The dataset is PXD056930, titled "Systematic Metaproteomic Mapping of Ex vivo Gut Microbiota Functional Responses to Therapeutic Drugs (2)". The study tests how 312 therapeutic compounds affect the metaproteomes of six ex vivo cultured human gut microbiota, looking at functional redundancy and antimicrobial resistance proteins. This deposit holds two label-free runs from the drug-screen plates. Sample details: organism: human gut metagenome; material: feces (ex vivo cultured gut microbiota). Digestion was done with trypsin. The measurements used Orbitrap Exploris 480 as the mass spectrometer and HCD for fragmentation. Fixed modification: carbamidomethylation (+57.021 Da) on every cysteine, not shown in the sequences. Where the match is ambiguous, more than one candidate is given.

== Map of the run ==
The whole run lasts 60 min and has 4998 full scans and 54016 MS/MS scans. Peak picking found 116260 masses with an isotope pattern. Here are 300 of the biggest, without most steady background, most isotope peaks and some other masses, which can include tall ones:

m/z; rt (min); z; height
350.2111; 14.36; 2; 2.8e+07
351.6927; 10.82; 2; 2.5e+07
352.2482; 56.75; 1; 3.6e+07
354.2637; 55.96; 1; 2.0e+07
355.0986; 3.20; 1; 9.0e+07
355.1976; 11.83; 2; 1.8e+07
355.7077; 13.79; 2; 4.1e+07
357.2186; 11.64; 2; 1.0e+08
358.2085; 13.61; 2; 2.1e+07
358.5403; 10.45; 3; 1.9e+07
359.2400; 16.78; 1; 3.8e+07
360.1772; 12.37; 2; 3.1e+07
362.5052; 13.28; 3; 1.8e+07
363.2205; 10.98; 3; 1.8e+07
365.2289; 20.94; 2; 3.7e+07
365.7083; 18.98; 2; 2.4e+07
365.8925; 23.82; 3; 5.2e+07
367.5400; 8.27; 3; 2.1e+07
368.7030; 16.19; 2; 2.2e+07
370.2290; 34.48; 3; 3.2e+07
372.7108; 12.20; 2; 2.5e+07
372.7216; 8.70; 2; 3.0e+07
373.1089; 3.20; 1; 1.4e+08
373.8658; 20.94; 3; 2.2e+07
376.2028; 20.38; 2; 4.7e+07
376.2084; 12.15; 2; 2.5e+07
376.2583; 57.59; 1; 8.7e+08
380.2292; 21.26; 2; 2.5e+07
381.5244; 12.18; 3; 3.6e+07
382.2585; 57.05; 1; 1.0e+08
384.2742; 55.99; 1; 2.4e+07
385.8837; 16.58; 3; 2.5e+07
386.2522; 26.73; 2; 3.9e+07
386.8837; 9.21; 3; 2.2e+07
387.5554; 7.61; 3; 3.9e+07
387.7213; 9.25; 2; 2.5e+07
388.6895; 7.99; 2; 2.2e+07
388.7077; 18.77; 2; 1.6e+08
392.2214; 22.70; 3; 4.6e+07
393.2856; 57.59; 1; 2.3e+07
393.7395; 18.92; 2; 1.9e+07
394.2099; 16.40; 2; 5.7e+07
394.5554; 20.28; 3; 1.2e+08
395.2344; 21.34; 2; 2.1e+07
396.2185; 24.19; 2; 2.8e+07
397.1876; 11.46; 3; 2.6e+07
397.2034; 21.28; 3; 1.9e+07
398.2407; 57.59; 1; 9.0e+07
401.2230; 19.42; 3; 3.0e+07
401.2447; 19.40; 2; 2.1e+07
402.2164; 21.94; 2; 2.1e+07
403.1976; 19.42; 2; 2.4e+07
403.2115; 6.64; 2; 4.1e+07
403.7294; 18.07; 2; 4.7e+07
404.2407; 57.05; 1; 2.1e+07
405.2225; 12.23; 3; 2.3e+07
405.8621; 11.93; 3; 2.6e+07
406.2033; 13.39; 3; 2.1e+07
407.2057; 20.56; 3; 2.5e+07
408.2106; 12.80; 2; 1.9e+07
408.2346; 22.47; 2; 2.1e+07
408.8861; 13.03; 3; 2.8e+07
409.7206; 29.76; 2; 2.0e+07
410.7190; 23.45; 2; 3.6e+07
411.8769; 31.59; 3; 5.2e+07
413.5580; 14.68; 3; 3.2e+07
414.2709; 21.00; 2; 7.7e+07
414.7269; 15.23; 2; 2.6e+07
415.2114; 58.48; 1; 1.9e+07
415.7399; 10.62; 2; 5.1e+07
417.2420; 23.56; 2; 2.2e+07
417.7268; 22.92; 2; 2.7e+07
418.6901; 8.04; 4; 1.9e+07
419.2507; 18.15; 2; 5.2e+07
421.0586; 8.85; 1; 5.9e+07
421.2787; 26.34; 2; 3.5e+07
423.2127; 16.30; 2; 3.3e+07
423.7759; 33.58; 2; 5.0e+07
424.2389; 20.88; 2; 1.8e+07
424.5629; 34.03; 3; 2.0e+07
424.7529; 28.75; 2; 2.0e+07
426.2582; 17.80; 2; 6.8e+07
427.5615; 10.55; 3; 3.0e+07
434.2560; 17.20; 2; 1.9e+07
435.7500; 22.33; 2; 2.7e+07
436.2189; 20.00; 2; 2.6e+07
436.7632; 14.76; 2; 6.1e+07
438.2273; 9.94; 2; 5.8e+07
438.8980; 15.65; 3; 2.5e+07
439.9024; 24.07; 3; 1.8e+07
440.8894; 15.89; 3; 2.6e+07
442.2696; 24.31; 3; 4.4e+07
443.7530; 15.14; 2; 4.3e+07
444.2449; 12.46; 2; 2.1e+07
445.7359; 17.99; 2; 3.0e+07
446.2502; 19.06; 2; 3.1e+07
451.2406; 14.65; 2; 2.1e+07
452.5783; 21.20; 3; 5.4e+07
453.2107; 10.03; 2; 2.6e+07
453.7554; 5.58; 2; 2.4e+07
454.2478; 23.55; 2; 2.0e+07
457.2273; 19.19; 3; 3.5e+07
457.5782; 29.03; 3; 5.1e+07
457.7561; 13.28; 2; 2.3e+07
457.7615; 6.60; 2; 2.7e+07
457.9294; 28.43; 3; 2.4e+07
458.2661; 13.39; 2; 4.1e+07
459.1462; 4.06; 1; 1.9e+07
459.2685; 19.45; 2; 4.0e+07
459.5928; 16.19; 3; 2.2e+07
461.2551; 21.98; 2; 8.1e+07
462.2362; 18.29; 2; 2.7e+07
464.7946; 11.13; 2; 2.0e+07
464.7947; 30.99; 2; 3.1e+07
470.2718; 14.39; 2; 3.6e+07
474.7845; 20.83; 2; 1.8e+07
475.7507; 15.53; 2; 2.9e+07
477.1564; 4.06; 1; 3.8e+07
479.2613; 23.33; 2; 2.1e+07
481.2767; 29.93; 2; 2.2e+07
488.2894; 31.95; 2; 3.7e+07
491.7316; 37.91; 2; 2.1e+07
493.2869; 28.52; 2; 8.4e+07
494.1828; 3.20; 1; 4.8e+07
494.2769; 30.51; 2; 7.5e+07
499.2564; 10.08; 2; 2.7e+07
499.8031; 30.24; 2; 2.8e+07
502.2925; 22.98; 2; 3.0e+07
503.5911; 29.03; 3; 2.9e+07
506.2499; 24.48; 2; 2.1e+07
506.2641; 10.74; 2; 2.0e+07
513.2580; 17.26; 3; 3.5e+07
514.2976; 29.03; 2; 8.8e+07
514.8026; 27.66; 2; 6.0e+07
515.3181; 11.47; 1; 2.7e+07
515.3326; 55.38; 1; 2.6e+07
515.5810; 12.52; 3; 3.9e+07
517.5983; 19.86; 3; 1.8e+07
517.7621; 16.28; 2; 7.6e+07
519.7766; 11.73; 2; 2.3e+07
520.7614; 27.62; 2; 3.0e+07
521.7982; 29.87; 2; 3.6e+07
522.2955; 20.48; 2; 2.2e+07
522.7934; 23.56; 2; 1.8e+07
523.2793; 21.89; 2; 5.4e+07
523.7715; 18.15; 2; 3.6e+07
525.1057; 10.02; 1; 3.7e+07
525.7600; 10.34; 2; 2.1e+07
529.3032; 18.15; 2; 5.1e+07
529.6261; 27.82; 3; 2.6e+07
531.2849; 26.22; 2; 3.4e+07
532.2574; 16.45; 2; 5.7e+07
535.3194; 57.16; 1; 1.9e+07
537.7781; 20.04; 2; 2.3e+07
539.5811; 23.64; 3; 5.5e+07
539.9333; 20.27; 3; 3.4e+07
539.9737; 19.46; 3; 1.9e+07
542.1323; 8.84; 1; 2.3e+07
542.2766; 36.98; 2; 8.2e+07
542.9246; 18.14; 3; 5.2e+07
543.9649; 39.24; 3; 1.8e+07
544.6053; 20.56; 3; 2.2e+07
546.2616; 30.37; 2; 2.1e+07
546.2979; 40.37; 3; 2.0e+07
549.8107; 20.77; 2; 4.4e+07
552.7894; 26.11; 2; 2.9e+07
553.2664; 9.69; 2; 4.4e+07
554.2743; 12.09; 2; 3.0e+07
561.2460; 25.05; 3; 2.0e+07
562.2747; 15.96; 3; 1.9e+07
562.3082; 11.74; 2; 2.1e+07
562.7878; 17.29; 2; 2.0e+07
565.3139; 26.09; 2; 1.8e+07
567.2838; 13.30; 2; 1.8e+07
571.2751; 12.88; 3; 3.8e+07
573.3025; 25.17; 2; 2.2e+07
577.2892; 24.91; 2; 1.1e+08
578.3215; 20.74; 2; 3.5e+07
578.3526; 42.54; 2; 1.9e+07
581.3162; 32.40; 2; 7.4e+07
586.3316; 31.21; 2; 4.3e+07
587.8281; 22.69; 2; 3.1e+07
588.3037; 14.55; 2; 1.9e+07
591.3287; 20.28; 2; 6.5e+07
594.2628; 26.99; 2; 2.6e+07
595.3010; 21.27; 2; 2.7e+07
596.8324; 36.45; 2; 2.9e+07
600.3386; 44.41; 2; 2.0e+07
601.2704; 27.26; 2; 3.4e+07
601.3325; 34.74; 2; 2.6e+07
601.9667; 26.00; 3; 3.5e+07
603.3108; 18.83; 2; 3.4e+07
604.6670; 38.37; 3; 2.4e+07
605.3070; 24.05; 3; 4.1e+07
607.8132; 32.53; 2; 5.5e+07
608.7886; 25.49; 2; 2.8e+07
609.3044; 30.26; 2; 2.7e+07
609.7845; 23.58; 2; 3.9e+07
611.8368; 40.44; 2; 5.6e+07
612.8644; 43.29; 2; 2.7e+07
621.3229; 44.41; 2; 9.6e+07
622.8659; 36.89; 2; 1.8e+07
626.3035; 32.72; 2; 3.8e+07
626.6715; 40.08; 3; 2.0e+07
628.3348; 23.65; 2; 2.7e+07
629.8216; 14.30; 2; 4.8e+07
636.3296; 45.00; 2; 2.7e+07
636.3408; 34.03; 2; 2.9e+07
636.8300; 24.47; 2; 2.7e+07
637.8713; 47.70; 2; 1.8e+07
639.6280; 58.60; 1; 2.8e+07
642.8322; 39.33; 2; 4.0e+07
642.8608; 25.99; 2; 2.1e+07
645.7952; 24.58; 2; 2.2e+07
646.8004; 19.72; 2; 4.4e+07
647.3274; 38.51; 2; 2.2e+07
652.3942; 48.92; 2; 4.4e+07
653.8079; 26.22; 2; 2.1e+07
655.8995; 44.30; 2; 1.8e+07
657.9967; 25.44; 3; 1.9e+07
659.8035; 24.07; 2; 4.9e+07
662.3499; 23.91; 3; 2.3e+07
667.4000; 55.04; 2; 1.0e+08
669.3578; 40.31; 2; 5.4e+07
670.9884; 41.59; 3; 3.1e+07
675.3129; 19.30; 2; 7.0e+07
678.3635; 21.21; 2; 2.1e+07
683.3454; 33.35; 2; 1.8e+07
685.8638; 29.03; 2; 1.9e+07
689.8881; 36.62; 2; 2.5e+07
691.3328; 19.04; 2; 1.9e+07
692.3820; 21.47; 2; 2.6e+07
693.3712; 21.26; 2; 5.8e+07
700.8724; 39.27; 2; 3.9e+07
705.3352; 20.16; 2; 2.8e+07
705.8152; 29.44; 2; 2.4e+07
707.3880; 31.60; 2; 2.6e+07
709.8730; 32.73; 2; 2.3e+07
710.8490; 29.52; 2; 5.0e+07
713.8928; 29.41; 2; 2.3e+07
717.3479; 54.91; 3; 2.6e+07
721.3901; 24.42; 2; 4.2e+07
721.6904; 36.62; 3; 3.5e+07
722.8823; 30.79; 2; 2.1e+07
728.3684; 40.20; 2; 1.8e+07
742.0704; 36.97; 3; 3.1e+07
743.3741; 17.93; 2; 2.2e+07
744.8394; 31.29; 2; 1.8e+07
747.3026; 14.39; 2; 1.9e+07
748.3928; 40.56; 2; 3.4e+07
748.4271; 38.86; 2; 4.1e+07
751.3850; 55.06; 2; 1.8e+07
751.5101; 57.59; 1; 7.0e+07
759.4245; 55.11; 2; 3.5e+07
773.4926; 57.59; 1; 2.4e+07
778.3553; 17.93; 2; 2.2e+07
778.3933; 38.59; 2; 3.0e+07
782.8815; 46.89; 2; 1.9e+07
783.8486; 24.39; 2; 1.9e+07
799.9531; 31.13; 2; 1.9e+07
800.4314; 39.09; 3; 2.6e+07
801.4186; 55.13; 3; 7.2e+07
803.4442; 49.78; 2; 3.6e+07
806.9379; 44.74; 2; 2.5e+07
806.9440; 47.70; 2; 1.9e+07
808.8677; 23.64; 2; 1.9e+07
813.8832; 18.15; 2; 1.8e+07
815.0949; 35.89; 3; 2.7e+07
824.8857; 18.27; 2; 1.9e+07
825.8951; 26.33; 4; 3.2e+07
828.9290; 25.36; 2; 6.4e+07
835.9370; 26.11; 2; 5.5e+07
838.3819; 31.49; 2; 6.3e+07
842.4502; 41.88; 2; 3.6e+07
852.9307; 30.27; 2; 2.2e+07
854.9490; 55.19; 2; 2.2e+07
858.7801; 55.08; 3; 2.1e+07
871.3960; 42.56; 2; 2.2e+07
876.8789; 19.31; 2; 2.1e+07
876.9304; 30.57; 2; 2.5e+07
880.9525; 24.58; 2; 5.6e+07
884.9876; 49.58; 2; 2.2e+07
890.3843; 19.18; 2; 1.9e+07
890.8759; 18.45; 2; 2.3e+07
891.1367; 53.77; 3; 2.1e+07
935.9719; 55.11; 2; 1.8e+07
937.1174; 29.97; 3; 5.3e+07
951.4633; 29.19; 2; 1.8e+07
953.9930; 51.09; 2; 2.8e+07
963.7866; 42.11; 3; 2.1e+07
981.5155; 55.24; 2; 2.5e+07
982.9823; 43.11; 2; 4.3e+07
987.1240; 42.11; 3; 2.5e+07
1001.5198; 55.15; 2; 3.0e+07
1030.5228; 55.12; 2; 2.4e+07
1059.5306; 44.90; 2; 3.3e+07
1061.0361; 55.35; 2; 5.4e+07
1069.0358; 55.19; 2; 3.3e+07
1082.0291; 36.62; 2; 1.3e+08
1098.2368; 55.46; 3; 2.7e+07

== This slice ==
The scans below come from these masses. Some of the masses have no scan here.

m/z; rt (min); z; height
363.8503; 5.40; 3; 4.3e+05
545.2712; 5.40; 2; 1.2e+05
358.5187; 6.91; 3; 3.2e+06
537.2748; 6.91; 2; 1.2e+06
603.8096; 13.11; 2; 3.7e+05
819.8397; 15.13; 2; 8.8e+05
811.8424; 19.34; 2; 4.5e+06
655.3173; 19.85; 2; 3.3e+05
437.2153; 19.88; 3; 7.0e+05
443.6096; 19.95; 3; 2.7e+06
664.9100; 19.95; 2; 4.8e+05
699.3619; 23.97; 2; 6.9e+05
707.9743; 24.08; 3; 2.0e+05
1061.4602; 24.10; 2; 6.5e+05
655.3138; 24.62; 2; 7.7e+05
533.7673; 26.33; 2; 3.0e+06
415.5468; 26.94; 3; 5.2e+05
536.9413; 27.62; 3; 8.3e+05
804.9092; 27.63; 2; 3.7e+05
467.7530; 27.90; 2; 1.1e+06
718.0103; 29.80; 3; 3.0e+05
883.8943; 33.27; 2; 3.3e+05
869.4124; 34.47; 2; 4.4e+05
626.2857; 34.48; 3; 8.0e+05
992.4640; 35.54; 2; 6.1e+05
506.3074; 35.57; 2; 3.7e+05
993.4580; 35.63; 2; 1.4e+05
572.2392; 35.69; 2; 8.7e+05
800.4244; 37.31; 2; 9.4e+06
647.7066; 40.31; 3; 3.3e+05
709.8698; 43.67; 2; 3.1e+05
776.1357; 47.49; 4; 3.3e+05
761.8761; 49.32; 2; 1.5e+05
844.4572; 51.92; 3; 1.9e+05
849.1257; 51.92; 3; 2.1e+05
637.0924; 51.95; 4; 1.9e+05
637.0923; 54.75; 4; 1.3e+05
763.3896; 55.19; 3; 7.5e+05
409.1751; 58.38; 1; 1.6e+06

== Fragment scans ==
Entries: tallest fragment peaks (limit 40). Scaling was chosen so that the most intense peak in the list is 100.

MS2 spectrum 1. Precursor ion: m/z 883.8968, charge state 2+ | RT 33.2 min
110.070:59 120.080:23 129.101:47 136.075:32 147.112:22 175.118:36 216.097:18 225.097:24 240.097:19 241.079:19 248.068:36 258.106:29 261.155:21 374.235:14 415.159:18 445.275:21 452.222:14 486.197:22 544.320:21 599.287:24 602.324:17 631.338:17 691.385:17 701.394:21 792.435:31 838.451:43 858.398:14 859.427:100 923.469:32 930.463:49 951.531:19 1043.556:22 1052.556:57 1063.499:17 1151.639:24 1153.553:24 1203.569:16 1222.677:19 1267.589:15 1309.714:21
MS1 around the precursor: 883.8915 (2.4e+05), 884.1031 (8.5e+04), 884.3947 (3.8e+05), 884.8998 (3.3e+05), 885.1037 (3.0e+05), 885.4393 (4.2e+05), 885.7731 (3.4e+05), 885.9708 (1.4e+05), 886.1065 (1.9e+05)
Ranked matches:
  SCTTNCLAPMADALNK - 99%
Fragment matches:
y8	859.427
y9	930.463
y1-H2O	129.101
b2	248.068
internal ADA	258.106
internal PMADA	486.197
y1	147.112
y10	1043.556
y4	445.275
y2	261.155
internal PMAD	415.159
y6	631.338
y11	1203.569
y3	374.235

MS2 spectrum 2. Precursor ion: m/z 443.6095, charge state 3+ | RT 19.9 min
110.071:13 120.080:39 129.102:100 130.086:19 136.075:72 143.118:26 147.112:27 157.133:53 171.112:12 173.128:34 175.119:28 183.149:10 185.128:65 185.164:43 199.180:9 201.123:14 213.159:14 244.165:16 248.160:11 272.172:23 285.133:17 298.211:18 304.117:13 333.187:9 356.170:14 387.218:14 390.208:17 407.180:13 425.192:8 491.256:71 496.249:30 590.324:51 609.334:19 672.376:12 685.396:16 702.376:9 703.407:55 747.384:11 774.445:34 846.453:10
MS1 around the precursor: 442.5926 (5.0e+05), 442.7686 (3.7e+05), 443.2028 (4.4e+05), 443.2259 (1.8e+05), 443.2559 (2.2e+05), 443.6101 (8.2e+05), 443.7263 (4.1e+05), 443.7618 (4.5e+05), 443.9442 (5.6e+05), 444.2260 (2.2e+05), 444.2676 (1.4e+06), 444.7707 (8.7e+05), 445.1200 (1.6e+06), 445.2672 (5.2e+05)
Ranked matches:
  KILKVEAEGLTK - 90%
Fragment matches:
y1-H2O	129.102
y1	147.112
y1-NH3	130.086
y4-NH3(2+)	201.123
y2	248.160
y7	747.384
y8	846.453

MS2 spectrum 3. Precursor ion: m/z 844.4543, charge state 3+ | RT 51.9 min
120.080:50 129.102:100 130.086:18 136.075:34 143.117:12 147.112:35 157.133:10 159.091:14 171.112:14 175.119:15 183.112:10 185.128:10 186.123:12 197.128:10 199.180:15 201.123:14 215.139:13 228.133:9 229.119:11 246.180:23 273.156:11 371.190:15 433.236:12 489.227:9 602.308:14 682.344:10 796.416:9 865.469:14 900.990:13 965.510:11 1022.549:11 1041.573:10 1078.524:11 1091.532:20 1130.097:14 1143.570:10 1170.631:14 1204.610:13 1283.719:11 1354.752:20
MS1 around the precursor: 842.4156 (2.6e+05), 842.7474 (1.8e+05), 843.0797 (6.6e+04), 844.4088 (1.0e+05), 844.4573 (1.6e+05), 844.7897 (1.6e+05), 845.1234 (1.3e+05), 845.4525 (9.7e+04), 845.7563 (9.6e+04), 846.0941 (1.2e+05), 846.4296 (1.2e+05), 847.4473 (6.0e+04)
Ranked matches:
  SGKSELEAFEVALENVRPTVEVK - 99%
Fragment matches:
y1-H2O	129.102
immonium F	120.080
y1	147.112
y2	246.180
y12	1354.752
y1-NH3	130.086
y15(2+)	865.469
y20(2+)	1130.097
y10	1170.631
b6	602.308
internal TV	201.123
internal VA	171.112
y16(2+)	900.990
internal GK	186.123
internal VA-CO	143.117
y17(2+)	965.510
internal EV	229.119
b3	273.156
y11	1283.719
internal TV-H2O	183.112
internal AL	185.128
b21(2+)	1143.570
internal AL-CO	157.133
b5	489.227

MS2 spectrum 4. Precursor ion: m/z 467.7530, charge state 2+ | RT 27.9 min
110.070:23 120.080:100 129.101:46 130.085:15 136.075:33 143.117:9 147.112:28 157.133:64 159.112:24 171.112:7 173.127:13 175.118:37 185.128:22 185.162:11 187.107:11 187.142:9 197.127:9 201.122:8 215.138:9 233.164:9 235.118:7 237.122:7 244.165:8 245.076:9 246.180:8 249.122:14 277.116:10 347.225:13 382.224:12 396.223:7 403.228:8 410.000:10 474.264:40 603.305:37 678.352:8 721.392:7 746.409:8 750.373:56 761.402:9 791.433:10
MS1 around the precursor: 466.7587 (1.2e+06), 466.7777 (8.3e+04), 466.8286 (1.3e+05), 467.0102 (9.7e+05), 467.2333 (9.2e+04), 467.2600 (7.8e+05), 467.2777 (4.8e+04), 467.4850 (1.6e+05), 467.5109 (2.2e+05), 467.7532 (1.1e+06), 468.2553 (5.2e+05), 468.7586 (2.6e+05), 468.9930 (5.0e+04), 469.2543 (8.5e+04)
Ranked matches:
  ALFEAVER - 99%
Fragment matches:
immonium F	120.080
a2	157.133
y6	750.373
y4	474.264
y5	603.305
y1	175.118
b2	185.128
internal FE-CO	249.122
internal FE	277.116
internal AV-CO	143.117
y3	403.228
internal AV	171.112
Apparently also in the isolation window: VKHPSEIVNVGDEITVK, charge 4, m/z 466.76; its peaks: y1 147.112, y2 246.180, y3 347.225, b6 678.352, y7 761.402, b7 791.433

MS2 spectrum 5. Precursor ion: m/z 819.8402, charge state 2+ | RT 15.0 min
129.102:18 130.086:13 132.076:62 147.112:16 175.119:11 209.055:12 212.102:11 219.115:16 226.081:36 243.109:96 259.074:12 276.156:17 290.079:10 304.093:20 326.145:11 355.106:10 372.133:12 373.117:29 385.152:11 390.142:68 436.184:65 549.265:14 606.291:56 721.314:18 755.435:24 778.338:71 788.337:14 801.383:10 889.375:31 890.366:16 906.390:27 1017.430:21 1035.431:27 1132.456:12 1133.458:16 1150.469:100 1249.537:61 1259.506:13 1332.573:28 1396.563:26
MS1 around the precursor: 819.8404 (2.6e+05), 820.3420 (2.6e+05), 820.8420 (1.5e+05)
Ranked matches:
  NQM(+15.99)VDEQGDGLCEK - 99%
Fragment matches:
y10	1150.469
b2	243.109
y7	778.338
b3	390.142
y3	436.184
y11	1249.537
y5	606.291
b2-NH3	226.081
y8-NH3	889.375
b3-NH3	373.117
y12-CH4SO	1332.573
y9	1035.431
y8	906.390
y12	1396.563
y9-H2O	1017.430
y1-H2O	129.102
y6	721.314
y2	276.156
y1	147.112
y10-NH3	1133.458
y4	549.265
y1-NH3	130.086
b3-H2O	372.133
y10-H2O	1132.456
b3-CH4SO	326.145
internal CE	290.079

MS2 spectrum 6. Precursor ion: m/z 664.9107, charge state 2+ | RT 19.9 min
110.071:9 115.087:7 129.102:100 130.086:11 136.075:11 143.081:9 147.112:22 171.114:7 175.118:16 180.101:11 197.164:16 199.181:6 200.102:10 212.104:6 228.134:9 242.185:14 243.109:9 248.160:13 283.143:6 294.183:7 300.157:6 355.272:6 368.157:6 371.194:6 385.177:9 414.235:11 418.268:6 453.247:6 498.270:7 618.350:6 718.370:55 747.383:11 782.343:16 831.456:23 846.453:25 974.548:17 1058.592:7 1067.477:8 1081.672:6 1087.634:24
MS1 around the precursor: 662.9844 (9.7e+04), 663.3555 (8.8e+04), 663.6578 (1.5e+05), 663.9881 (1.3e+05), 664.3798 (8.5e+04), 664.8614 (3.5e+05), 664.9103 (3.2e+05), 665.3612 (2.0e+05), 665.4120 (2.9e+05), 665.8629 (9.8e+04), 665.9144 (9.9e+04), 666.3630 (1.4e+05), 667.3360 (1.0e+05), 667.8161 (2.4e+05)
The same neutral mass as scan 2, in a different charge state and at about the same time. Recurring here: that scan's y1, y2, y7 and y8.
Ranked matches:
  KILKVEAEGLTK - 99%
Fragment matches:
y1-H2O	129.102
y8	846.453
y10	1087.634
y1	147.112
y9	974.548
b2	242.185
y2	248.160
y1-NH3	130.086
y7	747.383
internal AEGL	371.194
y4	418.268
y6	618.350
internal VEA	300.157
b10	1081.672
b3	355.272

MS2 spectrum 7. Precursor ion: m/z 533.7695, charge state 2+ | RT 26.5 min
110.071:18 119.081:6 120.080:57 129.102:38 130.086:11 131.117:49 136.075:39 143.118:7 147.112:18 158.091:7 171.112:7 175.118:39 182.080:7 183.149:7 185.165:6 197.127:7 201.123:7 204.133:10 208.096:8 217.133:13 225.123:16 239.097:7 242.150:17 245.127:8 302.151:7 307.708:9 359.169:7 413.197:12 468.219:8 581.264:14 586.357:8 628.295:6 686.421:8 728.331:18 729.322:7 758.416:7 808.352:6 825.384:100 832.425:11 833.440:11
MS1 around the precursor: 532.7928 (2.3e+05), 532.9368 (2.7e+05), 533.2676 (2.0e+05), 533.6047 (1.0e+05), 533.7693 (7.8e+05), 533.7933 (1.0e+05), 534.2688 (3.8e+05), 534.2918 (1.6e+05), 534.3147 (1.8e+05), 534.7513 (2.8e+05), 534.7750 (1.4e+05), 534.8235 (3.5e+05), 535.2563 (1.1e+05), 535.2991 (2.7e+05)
Ranked matches:
  LQPFNYER - 90%
  LQPFNEYR - 10%
Different peptides fit this precursor.
Fragment matches, taking the likeliest candidate:
y6	825.384
immonium F	120.080
immonium Y	136.075
y1	175.118
y5	728.331
b2	242.150
b2-NH3	225.123
y4	581.264
internal PF-CO	217.133
y6(2+)	413.197
internal PF	245.127
y7-H2O(2+)	468.219
internal PFN	359.169
y1-NH3	158.091
y6-NH3	808.352

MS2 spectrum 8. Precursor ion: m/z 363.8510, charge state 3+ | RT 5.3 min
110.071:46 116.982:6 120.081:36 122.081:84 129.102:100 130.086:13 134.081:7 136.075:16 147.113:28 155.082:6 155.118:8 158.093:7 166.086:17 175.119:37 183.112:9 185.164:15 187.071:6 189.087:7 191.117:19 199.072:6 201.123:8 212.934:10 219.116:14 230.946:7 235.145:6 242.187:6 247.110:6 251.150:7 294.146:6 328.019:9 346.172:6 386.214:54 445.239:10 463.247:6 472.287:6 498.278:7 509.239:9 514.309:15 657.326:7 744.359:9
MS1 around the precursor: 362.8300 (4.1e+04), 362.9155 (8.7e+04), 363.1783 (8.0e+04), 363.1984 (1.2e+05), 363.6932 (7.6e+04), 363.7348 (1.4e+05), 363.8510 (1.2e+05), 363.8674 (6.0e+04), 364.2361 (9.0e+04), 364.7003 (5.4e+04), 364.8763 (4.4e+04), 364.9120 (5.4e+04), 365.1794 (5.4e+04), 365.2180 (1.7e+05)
Ranked matches:
  VM(+15.99)VSGTGHTGK - 90%
Fragment matches:
y1-H2O	129.102
immonium H	110.071
y1	147.113
a2	219.116
y1-NH3	130.086
b2-CH4SO	183.112
y8	744.359
y7	657.326
b2	247.110

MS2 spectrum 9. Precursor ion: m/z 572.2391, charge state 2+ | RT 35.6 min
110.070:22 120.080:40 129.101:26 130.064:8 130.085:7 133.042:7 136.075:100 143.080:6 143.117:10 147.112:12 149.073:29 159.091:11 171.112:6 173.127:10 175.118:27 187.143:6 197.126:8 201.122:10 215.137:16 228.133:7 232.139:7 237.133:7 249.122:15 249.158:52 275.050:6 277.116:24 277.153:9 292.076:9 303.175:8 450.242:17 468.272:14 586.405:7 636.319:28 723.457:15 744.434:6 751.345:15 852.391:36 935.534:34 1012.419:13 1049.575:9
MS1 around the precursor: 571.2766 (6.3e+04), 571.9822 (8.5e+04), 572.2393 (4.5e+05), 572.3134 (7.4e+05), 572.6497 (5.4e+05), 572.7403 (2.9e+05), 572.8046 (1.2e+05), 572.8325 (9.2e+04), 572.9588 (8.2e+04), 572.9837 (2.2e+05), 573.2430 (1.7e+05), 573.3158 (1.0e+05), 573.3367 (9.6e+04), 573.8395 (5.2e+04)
Ranked matches:
  MCTDWFAGR - 99%
Fragment matches:
immonium F	120.080
y7	852.391
y5	636.319
y1	175.118
y4	450.242
y6	751.345
y8	1012.419
immonium W	159.091
b2	292.076
y3	303.175
immonium C(cam)	133.042
y2	232.139

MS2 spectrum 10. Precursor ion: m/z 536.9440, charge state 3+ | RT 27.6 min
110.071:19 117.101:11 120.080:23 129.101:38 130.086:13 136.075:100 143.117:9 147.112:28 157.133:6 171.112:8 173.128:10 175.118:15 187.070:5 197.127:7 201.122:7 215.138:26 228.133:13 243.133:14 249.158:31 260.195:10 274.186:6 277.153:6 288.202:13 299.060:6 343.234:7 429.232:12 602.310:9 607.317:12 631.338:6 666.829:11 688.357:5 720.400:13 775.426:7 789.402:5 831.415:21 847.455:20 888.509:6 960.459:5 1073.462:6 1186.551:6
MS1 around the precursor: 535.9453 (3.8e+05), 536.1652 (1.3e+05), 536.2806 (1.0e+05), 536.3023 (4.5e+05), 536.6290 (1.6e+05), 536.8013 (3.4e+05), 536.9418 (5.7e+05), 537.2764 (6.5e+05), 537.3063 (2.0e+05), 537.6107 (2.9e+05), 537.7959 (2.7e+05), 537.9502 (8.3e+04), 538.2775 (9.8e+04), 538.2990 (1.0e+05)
Ranked matches:
  YLEGEEITREELK - 99%
Fragment matches:
immonium Y	136.075
y1-H2O	129.101
a2	249.158
y1	147.112
y1-NH3	130.086
y11(2+)	666.829
y2	260.195
y10(2+)	602.310
y6	775.426
b2	277.153
y7	888.509

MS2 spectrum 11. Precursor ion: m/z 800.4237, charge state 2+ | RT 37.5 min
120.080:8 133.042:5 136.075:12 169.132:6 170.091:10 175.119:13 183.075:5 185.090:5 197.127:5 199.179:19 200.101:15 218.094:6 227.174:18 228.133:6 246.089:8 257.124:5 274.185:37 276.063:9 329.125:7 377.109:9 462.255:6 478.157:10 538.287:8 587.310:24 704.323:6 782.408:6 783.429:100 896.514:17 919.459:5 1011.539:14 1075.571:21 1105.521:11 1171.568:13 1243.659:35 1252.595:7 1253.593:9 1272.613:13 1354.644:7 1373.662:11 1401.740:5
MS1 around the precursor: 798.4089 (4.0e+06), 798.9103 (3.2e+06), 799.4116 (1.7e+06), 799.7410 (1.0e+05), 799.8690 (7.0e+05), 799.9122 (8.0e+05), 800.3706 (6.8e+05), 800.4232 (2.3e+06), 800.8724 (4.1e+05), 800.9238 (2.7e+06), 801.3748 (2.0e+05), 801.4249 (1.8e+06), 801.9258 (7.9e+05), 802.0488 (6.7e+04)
Ranked matches:
  LLTTCDIPVPTDVR - 99%
Fragment matches:
y7	783.429
y2	274.185
y5	587.310
a2	199.179
b2	227.174
y8	896.514
y9	1011.539
y1	175.119
y10	1171.568
y11	1272.613
y12	1373.662
internal TTCD	478.157
internal TCD	377.109
internal CD	276.063
internal PV-CO	169.132
b6	704.323
immonium C(cam)	133.042
internal PV	197.127

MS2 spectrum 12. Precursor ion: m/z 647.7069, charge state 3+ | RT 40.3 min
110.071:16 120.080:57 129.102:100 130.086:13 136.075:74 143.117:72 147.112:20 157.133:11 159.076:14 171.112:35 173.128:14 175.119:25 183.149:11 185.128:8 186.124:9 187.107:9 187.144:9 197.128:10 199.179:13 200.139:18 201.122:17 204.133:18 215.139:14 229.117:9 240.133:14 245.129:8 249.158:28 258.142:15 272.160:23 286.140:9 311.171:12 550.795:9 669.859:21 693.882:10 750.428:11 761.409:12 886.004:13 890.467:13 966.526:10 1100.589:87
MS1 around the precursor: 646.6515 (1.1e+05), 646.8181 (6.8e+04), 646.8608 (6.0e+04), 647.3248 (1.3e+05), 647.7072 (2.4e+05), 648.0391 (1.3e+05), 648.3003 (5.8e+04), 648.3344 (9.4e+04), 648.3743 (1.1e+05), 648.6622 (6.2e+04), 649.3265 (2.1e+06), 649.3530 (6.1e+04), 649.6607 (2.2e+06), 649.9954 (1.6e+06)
Ranked matches:
  AVSALLSAKPLEISSAVER - 90%
Fragment matches:
y10	1100.589
a2	143.117
b2	171.112
y1	175.119
internal SAL	272.160
b3	258.142
b3-H2O	240.133
y17(2+)	886.004
y8	890.467
y7	761.409
b4-H2O	311.171
y14(2+)	750.428
y13(2+)	693.882
y10(2+)	550.795

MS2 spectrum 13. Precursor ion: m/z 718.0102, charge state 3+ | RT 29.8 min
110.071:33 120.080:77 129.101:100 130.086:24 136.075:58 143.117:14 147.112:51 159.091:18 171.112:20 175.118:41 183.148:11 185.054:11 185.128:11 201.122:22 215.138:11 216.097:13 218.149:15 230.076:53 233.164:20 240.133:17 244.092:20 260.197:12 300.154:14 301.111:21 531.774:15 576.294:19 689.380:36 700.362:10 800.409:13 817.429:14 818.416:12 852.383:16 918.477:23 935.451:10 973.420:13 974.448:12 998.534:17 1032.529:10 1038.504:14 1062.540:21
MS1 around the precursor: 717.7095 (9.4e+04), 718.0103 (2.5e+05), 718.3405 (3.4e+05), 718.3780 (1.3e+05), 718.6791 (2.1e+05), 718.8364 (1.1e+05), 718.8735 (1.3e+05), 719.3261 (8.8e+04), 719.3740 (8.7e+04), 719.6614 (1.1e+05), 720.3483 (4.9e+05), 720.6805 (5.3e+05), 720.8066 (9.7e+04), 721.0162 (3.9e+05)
Ranked matches:
  DNAAQKTEDFNTQLNDSLK - 99%
Fragment matches:
y1-H2O	129.101
immonium F	120.080
b2	230.076
y1	147.112
y6	689.380
y1-NH3	130.086
y8	918.477
b3	301.111
y5	576.294
y7	817.429
y7-NH3	800.409
b9	973.420
y2	260.197
y9	1032.529

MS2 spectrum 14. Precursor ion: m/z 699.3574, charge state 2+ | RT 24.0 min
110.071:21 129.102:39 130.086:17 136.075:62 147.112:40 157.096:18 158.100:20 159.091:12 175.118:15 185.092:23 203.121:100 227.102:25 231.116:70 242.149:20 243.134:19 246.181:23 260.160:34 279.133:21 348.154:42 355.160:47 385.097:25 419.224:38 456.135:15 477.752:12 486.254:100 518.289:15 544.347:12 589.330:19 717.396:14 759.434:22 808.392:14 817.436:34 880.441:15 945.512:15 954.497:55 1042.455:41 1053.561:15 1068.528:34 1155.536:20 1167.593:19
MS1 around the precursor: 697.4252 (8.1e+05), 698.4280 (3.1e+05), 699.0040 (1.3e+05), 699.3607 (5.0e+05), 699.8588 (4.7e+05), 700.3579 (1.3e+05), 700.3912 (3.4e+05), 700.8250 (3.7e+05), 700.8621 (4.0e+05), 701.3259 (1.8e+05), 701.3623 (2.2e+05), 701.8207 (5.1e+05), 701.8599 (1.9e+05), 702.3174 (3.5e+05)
Ranked matches:
  MVVSTYQAVSGAGK - 99%
Fragment matches:
a2	203.121
b2	231.116
immonium Y	136.075
y1	147.112
y1-H2O	129.102
y5	419.224
y11	1068.528
y7	589.330
y12	1167.593
y1-NH3	130.086
y9	880.441
y6	518.289

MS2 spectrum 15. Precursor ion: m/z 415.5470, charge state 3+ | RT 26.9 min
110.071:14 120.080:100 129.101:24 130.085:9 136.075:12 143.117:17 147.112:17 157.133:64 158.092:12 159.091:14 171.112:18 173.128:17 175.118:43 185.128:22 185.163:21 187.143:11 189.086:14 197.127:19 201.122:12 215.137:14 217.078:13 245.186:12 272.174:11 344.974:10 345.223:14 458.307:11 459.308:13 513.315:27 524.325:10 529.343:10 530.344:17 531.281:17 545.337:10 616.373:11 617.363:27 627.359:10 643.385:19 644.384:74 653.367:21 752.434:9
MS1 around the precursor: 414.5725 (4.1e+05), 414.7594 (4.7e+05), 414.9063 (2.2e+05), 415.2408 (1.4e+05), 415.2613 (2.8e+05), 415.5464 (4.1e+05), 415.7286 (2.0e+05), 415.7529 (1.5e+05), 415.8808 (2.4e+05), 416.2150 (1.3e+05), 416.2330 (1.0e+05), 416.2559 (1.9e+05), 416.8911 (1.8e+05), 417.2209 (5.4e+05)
Ranked matches:
  FDETVELHVR - 90%
Fragment matches:
immonium F	120.080
y1	175.118
y5	653.367
immonium H	110.071
y1-NH3	158.092
y4	524.325
y6	752.434

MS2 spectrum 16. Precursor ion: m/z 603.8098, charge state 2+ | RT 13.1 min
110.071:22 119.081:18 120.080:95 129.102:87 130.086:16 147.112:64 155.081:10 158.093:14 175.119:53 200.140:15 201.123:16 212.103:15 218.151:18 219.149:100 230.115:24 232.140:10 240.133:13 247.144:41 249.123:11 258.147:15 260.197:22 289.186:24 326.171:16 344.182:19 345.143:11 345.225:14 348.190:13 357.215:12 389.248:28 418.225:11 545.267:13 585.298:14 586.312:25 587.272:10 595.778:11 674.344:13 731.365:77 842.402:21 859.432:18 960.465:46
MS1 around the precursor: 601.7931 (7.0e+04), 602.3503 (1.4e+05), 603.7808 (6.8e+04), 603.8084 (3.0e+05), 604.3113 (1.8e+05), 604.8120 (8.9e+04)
Ranked matches:
  VFTQGANAEAAK - 99%
Fragment matches:
a2	219.149
immonium F	120.080
y1-H2O	129.102
y8	731.365
y1	147.112
y10	960.465
b2	247.144
y3	289.186
internal TQ	230.115
y9-NH3	842.402
y9	859.432
y2	218.151
y1-NH3	130.086
y2-NH3	201.123
y2-H2O	200.140
internal TQ-H2O	212.103
y6-H2O	585.298
y7	674.344
b3	348.190
y11-H2O(2+)	545.267
internal FT	249.123
y4	418.225
b6-NH3	587.272

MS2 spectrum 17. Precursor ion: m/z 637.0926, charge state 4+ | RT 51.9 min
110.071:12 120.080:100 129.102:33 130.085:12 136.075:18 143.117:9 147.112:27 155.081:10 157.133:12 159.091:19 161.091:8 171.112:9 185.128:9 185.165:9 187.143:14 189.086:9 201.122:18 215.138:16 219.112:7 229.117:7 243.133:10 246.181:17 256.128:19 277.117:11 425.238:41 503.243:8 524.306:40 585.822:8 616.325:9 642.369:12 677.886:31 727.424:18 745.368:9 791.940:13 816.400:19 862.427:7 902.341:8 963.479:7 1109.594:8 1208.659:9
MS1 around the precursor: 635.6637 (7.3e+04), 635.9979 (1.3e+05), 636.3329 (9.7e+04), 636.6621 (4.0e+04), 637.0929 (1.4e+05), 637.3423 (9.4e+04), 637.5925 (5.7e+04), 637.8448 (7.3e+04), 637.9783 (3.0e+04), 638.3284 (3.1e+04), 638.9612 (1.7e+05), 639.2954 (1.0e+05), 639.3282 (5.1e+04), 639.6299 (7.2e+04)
Ranked matches:
  SGKSE(+14.02)LEAFEVALENVRPTVEVK - 60%
  SGK(+14.02)SELEAFEVALENVRPTVEVK - 30%
  another sequence or form - 10%
The site of the modification is ambiguous.
Fragment matches, taking the likeliest candidate:
immonium F	120.080
y1-H2O	129.102
y12(2+)	677.886
y1	147.112
b3-NH3	256.128
b8	816.400
y13(2+)	727.424
internal TV	201.122
y2	246.181
internal LE-CO	215.138
y14(2+)	791.940
y1-NH3	130.085
y11(2+)	642.369
internal AL-CO	157.133
internal FE	277.117
internal LE	243.133
internal VA-CO	143.117
internal VA	171.112
b7	745.368
b6	616.325
internal AL	185.128
y10(2+)	585.822
b5	503.243
b9	963.479
internal AF	219.112
internal EV	229.117

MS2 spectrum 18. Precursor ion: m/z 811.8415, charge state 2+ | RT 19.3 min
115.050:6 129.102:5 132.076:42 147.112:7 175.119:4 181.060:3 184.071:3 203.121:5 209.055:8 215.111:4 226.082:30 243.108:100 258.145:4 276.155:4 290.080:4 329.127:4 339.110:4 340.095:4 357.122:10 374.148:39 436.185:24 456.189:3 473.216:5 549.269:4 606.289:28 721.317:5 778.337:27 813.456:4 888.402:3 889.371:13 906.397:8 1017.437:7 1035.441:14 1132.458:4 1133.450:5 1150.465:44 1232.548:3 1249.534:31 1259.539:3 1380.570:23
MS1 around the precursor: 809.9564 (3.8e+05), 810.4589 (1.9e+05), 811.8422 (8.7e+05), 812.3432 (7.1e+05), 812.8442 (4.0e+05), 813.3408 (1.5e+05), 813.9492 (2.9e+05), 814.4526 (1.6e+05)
Against scan 5, this peptide measures about 16.00 Da lighter. Shared peaks include scan 5's y4, y5, y6, y7, y8, y9, y10 and y11. Shifted by that mass: that scan's b3 to 374.148, y12 to 1380.570.
Ranked matches:
  NQMVDEQGDGLCEK - 99%
Fragment matches:
b2	243.108
y10	1150.465
b3	374.148
y11	1249.534
b2-NH3	226.082
y5	606.289
y7	778.337
y3	436.185
y12	1380.570
y9	1035.441
y8-NH3	889.371
b3-NH3	357.122
y8	906.397
y1	147.112
y9-H2O	1017.437
y6	721.317
y1-H2O	129.102
b4	473.216
y2	276.155
y10-H2O	1132.458
internal CE	290.080
y4	549.269
a2	215.111
y2-H2O	258.145
b4-NH3	456.189

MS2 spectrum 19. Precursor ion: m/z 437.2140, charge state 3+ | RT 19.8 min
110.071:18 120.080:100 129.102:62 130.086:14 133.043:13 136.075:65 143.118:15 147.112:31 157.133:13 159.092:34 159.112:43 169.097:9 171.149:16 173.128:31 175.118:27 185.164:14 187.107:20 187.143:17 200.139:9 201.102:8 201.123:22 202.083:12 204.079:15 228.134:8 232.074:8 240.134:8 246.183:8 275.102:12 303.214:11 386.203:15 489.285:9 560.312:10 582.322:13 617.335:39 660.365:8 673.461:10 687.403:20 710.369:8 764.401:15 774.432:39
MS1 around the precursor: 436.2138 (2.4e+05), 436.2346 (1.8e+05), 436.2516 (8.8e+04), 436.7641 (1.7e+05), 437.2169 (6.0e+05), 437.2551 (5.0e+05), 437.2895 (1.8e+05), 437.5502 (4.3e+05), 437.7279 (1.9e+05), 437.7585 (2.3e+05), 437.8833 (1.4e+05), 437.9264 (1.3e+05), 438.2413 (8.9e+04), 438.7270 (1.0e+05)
Ranked matches:
  CASNLFGAGEKR - 99%
Fragment matches:
immonium F	120.080
y6	617.335
y1	175.118
a2	204.079
y7	764.401
internal ASNL	386.203
a1	133.043
y2	303.214
y5	560.312
b2	232.074

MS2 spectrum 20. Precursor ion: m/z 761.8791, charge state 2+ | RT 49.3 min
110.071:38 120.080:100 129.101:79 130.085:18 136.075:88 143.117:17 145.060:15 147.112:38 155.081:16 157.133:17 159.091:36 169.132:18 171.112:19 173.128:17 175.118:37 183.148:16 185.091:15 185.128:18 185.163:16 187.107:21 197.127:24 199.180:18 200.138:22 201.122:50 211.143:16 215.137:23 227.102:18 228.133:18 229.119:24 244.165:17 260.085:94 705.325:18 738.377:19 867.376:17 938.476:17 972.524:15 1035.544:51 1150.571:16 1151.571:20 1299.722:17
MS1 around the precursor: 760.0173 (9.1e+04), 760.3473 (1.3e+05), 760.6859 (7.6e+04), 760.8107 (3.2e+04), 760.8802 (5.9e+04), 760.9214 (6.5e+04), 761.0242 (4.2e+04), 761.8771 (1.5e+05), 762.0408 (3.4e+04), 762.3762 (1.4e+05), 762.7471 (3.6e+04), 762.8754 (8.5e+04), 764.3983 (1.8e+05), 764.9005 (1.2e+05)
Ranked matches:
  SGDIDPSIMEFIAK - 90%
Fragment matches:
immonium F	120.080
b3	260.085
y1-H2O	129.101
y9	1035.544
y2-NH3	201.122
y1	147.112
y2-H2O	200.138
y10 isotope	1151.571
y6	738.377
y1-NH3	130.085
internal PSIMEF	705.325
y10	1150.571
b2	145.060

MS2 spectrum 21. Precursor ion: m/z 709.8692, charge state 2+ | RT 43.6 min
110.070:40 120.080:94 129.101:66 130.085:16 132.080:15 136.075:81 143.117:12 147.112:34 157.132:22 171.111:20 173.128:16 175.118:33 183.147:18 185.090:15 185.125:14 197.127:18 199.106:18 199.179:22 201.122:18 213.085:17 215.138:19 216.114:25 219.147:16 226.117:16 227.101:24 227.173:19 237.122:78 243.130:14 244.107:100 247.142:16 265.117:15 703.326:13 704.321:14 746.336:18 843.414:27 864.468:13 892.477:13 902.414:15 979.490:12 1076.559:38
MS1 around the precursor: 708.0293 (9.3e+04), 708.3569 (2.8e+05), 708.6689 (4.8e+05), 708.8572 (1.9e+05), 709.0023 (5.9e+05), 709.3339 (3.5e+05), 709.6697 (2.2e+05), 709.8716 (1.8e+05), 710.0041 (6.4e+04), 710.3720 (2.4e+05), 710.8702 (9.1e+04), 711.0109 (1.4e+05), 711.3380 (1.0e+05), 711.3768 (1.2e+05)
Ranked matches: no confident match

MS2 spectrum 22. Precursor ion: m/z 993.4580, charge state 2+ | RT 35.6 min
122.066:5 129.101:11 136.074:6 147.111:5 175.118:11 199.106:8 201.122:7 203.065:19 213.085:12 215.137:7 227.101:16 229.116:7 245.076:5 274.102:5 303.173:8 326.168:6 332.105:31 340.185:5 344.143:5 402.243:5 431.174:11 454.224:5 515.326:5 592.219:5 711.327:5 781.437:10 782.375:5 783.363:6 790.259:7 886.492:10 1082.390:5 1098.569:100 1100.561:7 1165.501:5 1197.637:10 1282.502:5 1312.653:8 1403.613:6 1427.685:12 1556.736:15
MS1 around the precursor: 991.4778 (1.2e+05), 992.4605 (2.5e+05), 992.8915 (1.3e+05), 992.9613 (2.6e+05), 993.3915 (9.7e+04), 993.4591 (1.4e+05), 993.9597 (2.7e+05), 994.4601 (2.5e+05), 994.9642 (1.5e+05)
Ranked matches:
  ELPELN(+0.98)DEYVAANSEYK isolated at M+1 - 60%
  another sequence or form - 40%
Fragment matches:
y1-H2O	129.101
a2	215.137
y12	1403.613
immonium Y	136.074
y7	782.375
y1	147.111
b3	340.185
y6	711.327

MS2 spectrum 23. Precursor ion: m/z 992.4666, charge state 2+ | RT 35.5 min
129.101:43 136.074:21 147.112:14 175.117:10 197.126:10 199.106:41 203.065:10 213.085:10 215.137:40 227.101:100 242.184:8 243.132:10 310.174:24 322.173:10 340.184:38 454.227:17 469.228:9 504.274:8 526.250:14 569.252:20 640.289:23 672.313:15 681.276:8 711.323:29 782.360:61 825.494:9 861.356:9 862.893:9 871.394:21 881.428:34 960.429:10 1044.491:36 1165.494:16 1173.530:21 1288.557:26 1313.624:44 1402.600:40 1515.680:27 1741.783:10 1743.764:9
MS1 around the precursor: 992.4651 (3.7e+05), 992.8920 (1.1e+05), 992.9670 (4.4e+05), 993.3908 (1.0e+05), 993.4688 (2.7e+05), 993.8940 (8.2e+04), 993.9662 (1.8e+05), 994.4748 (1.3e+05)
Ranked matches:
  ELPELNDEYVAANSEYK - 99%
Fragment matches:
internal PE	227.101
y7	782.360
y1-H2O	129.101
internal PE-CO	199.106
a2	215.137
y12	1402.600
b3	340.184
y9	1044.491
y8	881.428
y6	711.323
y13	1515.680
y11	1288.557
y2	310.174
y5	640.289
y10	1173.530
immonium Y	136.074
y15(2+)	871.394
internal PELND	569.252
internal PELN	454.227
y1	147.112
y4	526.250
b3-H2O	322.173
y15	1741.783
b2	243.132
b4	469.228
Apparently also in the isolation window: LKEGEDPGYTLYDLSER, charge 2, m/z 992.98; its peaks: y1 175.117, b2 242.184, y4 504.274, b6 672.313, y11 1313.624, y15 1743.764

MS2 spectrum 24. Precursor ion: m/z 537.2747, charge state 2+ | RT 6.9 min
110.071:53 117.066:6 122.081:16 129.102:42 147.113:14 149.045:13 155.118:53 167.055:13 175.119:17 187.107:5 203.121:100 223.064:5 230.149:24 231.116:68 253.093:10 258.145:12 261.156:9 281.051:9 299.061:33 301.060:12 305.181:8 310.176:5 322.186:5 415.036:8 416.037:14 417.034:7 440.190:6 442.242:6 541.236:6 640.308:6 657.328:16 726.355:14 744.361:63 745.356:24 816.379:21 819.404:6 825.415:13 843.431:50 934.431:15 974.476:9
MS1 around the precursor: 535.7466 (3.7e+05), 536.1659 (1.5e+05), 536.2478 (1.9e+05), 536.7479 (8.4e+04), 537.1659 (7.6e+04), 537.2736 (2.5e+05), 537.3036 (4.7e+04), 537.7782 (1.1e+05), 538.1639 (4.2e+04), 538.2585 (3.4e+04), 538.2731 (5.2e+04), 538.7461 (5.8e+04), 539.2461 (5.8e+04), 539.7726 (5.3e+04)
Relative to scan 8, this peptide measures about 16.00 Da lighter. Recurring here: that scan's y1, y7 and y8. Moved by the same mass: that scan's b2 to 231.116.
Ranked matches:
  VMVSGTGHTGK - 99%
Fragment matches:
a2	203.121
b2	231.116
y8	744.361
immonium H	110.071
y9	843.431
y1-H2O	129.102
y7	657.328
y1	147.113
y8-H2O	726.355
y9-H2O	825.415
y10	974.476
y3	305.181
y4	442.242
y7-NH3	640.308
y2-NH3	187.107

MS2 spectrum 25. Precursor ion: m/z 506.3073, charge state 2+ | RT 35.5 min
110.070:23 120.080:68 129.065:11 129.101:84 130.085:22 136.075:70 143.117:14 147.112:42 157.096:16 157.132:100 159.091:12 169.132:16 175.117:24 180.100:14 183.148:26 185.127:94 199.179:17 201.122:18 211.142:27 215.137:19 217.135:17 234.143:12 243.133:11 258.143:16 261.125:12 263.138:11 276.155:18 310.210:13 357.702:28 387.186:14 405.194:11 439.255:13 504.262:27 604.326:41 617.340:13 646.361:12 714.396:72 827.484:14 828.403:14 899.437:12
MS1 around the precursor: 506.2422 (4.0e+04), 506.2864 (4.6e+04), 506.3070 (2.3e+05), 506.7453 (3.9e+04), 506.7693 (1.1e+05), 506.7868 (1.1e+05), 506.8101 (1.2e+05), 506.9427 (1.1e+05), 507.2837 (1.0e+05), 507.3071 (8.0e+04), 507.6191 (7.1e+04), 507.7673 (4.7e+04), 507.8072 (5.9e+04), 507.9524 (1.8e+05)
Ranked matches:
  ALLPLVEEK - 99%
Fragment matches:
a2	157.132
b2	185.127
y1-H2O	129.101
y6	714.396
y1	147.112
y6(2+)	357.702
internal LP	211.142
y4	504.262
internal LP-CO	183.148
y1-NH3	130.085
y2	276.155
y2-H2O	258.143
y7	827.484
y3-H2O	387.186
y5	617.340
internal PLV	310.210
y3	405.194

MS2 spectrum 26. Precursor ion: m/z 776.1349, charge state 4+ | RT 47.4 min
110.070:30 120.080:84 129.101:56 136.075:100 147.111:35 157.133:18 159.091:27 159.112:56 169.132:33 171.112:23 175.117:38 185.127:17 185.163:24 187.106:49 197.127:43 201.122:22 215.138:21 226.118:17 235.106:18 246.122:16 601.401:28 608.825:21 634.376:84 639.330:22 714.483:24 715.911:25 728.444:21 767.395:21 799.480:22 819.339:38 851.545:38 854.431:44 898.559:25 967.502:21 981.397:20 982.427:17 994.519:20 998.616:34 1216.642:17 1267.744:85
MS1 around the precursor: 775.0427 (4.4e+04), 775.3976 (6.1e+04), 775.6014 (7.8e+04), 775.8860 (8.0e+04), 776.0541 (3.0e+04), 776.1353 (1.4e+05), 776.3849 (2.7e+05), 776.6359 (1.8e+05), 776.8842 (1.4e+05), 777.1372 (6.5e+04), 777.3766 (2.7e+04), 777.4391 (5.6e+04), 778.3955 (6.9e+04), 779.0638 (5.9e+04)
Ranked matches:
  VSPNDHANFGQSTNDSYPTAFHLSLILR - 90%
Fragment matches:
immonium Y	136.075
y11	1267.744
immonium F	120.080
y11(2+)	634.376
a2	159.112
b2	187.106
y1	175.117
y7	851.545
y8	998.616
immonium H	110.070
y5	601.401
y12(2+)	715.911
y6	714.483
internal LS	201.122
b9	982.427

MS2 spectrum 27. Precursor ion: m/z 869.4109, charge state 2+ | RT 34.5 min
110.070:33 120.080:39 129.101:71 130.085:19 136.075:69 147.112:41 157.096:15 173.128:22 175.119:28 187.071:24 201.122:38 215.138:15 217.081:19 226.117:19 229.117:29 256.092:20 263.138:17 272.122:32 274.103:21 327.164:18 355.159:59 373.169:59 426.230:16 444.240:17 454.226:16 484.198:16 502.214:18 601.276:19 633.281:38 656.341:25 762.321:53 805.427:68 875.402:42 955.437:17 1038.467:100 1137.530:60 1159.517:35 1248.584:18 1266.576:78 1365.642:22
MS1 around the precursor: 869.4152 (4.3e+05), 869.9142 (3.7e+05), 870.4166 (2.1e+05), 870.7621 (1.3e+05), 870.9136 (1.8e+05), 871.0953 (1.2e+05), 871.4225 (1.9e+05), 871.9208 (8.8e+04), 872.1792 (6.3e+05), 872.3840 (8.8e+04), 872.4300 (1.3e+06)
Ranked matches:
  VGDTVEVYIENQEDK - 99%
Fragment matches:
y8	1038.467
y10	1266.576
a2	129.101
immonium Y	136.075
y9	1137.530
b4-H2O	355.159
b4	373.169
y6	762.321
y7	875.402
y1	147.112
internal TV	201.122
y5	633.281
b3	272.122
internal VE	229.117
y11	1365.642
internal TV-CO	173.128
internal GDT	274.103
internal GDT-H2O	256.092
y1-NH3	130.085
b6	601.276
internal DT	217.081
y4-NH3	502.214
internal VY	263.138
b5-H2O	454.226
b2	157.096

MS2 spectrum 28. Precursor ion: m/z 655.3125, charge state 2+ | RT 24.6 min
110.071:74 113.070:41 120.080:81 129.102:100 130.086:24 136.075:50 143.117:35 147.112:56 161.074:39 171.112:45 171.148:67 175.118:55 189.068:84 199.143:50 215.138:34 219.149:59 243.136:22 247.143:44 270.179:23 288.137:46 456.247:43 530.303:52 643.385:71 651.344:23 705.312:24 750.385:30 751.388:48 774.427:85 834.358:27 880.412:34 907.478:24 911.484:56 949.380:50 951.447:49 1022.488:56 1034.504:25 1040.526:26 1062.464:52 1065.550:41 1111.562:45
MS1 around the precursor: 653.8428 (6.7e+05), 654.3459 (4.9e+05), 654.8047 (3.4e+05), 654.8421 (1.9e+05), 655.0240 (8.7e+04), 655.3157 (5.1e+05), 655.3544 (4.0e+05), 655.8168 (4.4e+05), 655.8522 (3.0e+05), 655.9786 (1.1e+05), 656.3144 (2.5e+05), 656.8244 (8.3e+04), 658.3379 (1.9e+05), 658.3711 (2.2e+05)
Ranked matches:
  VFLDEAADEGSR isolated at M+1 - 90%
Fragment matches:
immonium F	120.080
a2	219.149
y1	175.118
y10	1062.464
y9	949.380
b2	247.143
y8	834.358
y7	705.312

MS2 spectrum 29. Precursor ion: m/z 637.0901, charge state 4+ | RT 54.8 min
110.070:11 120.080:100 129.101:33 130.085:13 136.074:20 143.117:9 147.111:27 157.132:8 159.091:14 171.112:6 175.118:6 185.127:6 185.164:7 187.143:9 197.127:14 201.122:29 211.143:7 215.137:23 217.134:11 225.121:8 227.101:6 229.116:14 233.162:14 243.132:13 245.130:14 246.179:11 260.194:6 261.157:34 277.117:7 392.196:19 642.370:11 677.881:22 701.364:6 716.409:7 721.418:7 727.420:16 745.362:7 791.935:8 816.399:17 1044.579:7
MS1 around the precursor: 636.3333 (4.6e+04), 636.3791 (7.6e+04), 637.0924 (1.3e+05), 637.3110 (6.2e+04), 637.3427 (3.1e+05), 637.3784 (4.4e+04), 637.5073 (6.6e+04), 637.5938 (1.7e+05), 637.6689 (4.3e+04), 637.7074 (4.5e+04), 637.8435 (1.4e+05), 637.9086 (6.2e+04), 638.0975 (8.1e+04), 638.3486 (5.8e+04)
Ranked matches:
  SGKSE(+14.02)LEAFEVALENVRPTVEVK - 15%
  SGKSELE(+14.02)AFEVALENVRPTVEVK - 15%
  SGK(+14.02)SELEAFEVALENVRPTVEVK - 10%
  another sequence or form - 60%
The site of the modification is ambiguous.
Fragment matches, taking the likeliest candidate:
immonium F	120.080
y1-H2O	129.101
y1	147.111
y12(2+)	677.881
b8	816.399
y13(2+)	727.420
y1-NH3	130.085
y2	246.179
y11(2+)	642.370
y14(2+)	791.935
b7	745.362

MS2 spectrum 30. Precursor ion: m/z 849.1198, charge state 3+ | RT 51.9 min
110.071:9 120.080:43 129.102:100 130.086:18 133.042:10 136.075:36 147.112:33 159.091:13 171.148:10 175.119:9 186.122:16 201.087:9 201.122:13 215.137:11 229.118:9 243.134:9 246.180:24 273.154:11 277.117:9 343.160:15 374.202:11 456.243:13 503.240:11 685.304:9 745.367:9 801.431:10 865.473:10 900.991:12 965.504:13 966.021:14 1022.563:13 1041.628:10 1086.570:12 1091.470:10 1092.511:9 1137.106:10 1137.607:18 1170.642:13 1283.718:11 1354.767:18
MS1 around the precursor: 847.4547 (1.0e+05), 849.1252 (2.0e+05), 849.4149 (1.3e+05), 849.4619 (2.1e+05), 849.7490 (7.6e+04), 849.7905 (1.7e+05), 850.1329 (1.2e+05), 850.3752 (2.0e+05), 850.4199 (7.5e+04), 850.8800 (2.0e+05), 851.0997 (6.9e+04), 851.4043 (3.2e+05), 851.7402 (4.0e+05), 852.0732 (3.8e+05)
Ranked matches: no confident match

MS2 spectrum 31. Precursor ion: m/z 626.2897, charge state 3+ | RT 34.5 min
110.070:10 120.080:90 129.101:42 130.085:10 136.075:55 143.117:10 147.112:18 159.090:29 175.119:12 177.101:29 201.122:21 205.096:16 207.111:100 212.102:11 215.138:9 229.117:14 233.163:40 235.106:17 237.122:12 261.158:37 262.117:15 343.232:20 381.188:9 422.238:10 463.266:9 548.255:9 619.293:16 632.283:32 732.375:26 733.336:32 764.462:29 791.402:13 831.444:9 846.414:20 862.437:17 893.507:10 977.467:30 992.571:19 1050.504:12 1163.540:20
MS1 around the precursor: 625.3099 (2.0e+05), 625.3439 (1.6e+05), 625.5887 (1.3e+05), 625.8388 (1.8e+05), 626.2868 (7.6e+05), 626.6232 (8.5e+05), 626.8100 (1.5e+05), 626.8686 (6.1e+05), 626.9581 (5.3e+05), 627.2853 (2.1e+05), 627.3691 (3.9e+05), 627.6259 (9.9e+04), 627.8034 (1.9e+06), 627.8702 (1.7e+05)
Ranked matches:
  SFQSTYWDAAQEGMKK - 90%
Fragment matches:
a2	207.111
immonium F	120.080
immonium Y	136.075
y1-H2O	129.101
y9	977.467
immonium W	159.090
y10	1163.540
y1	147.112
y8	862.437
b2	235.106
y7	791.402
y1-NH3	130.085
y4	463.266
Apparently also in the isolation window: ASDFVLAMGQGR, charge 2, m/z 626.32; its peaks: y1 175.119, y5 548.255, y6 619.293, y7 732.375, y8 831.444

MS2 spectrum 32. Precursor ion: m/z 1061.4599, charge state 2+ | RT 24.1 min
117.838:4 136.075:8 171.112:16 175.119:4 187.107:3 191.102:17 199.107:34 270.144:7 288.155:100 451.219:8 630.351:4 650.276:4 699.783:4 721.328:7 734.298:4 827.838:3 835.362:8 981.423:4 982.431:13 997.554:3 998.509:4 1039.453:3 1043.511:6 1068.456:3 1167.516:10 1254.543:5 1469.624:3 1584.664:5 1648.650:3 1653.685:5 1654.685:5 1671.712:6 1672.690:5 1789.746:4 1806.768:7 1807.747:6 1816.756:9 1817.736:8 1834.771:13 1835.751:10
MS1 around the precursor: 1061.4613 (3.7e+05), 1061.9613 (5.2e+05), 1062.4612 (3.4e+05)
Ranked matches:
  VSPNDHANFGQSTNDSYPTA - 99%
Fragment matches:
y3	288.155
internal PT	199.107
y2	191.102
internal PT-CO	171.112
b17	1834.771
b9	982.431
b11	1167.516
b17-H2O	1816.756
immonium Y	136.075
y4	451.219
b17-NH3	1817.736
b8	835.362
y3-H2O	270.144
a17	1806.768
b7	721.328
b16	1671.712
b12	1254.543
b16-NH3	1654.685
b16-H2O	1653.685
b15	1584.664
b6	650.276
b2	187.107
b14	1469.624
b10	1039.453
b16-NH3(2+)	827.838

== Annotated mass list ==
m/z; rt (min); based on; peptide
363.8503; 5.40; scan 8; VM(+15.99)VSGTGHTGK
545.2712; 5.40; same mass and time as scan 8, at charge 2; VM(+15.99)VSGTGHTGK
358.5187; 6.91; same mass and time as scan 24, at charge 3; VMVSGTGHTGK
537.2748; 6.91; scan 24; VMVSGTGHTGK
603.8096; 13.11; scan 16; VFTQGANAEAAK
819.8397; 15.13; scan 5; NQM(+15.99)VDEQGDGLCEK
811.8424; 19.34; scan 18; NQMVDEQGDGLCEK
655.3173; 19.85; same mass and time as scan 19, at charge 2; CASNLFGAGEKR
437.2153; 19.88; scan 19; CASNLFGAGEKR
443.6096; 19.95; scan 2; KILKVEAEGLTK
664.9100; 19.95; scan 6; KILKVEAEGLTK
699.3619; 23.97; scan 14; MVVSTYQAVSGAGK
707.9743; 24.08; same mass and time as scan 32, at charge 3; VSPNDHANFGQSTNDSYPTA
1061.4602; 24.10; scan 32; VSPNDHANFGQSTNDSYPTA
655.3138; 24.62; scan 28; VFLDEAADEGSR isolated at M+1
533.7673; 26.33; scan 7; LQPFNYER
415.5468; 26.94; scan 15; FDETVELHVR
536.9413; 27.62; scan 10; YLEGEEITREELK
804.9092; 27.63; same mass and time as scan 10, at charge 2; YLEGEEITREELK
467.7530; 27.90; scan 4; ALFEAVER
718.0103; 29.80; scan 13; DNAAQKTEDFNTQLNDSLK
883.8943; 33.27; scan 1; SCTTNCLAPMADALNK
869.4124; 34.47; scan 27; VGDTVEVYIENQEDK
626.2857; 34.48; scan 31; SFQSTYWDAAQEGMKK
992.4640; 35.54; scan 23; ELPELNDEYVAANSEYK
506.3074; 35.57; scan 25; ALLPLVEEK
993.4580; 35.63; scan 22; ELPELN(+0.98)DEYVAANSEYK isolated at M+1 (uncertain)
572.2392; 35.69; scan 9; MCTDWFAGR
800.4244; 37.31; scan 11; LLTTCDIPVPTDVR
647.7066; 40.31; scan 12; AVSALLSAKPLEISSAVER
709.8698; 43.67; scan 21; no label
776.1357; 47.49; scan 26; VSPNDHANFGQSTNDSYPTAFHLSLILR
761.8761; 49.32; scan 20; SGDIDPSIMEFIAK
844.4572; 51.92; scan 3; SGKSELEAFEVALENVRPTVEVK
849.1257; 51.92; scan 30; no label
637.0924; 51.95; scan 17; SGKSE(+14.02)LEAFEVALENVRPTVEVK (site uncertain)
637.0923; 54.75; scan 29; SGKSE(+14.02)LEAFEVALENVRPTVEVK (only a guess)
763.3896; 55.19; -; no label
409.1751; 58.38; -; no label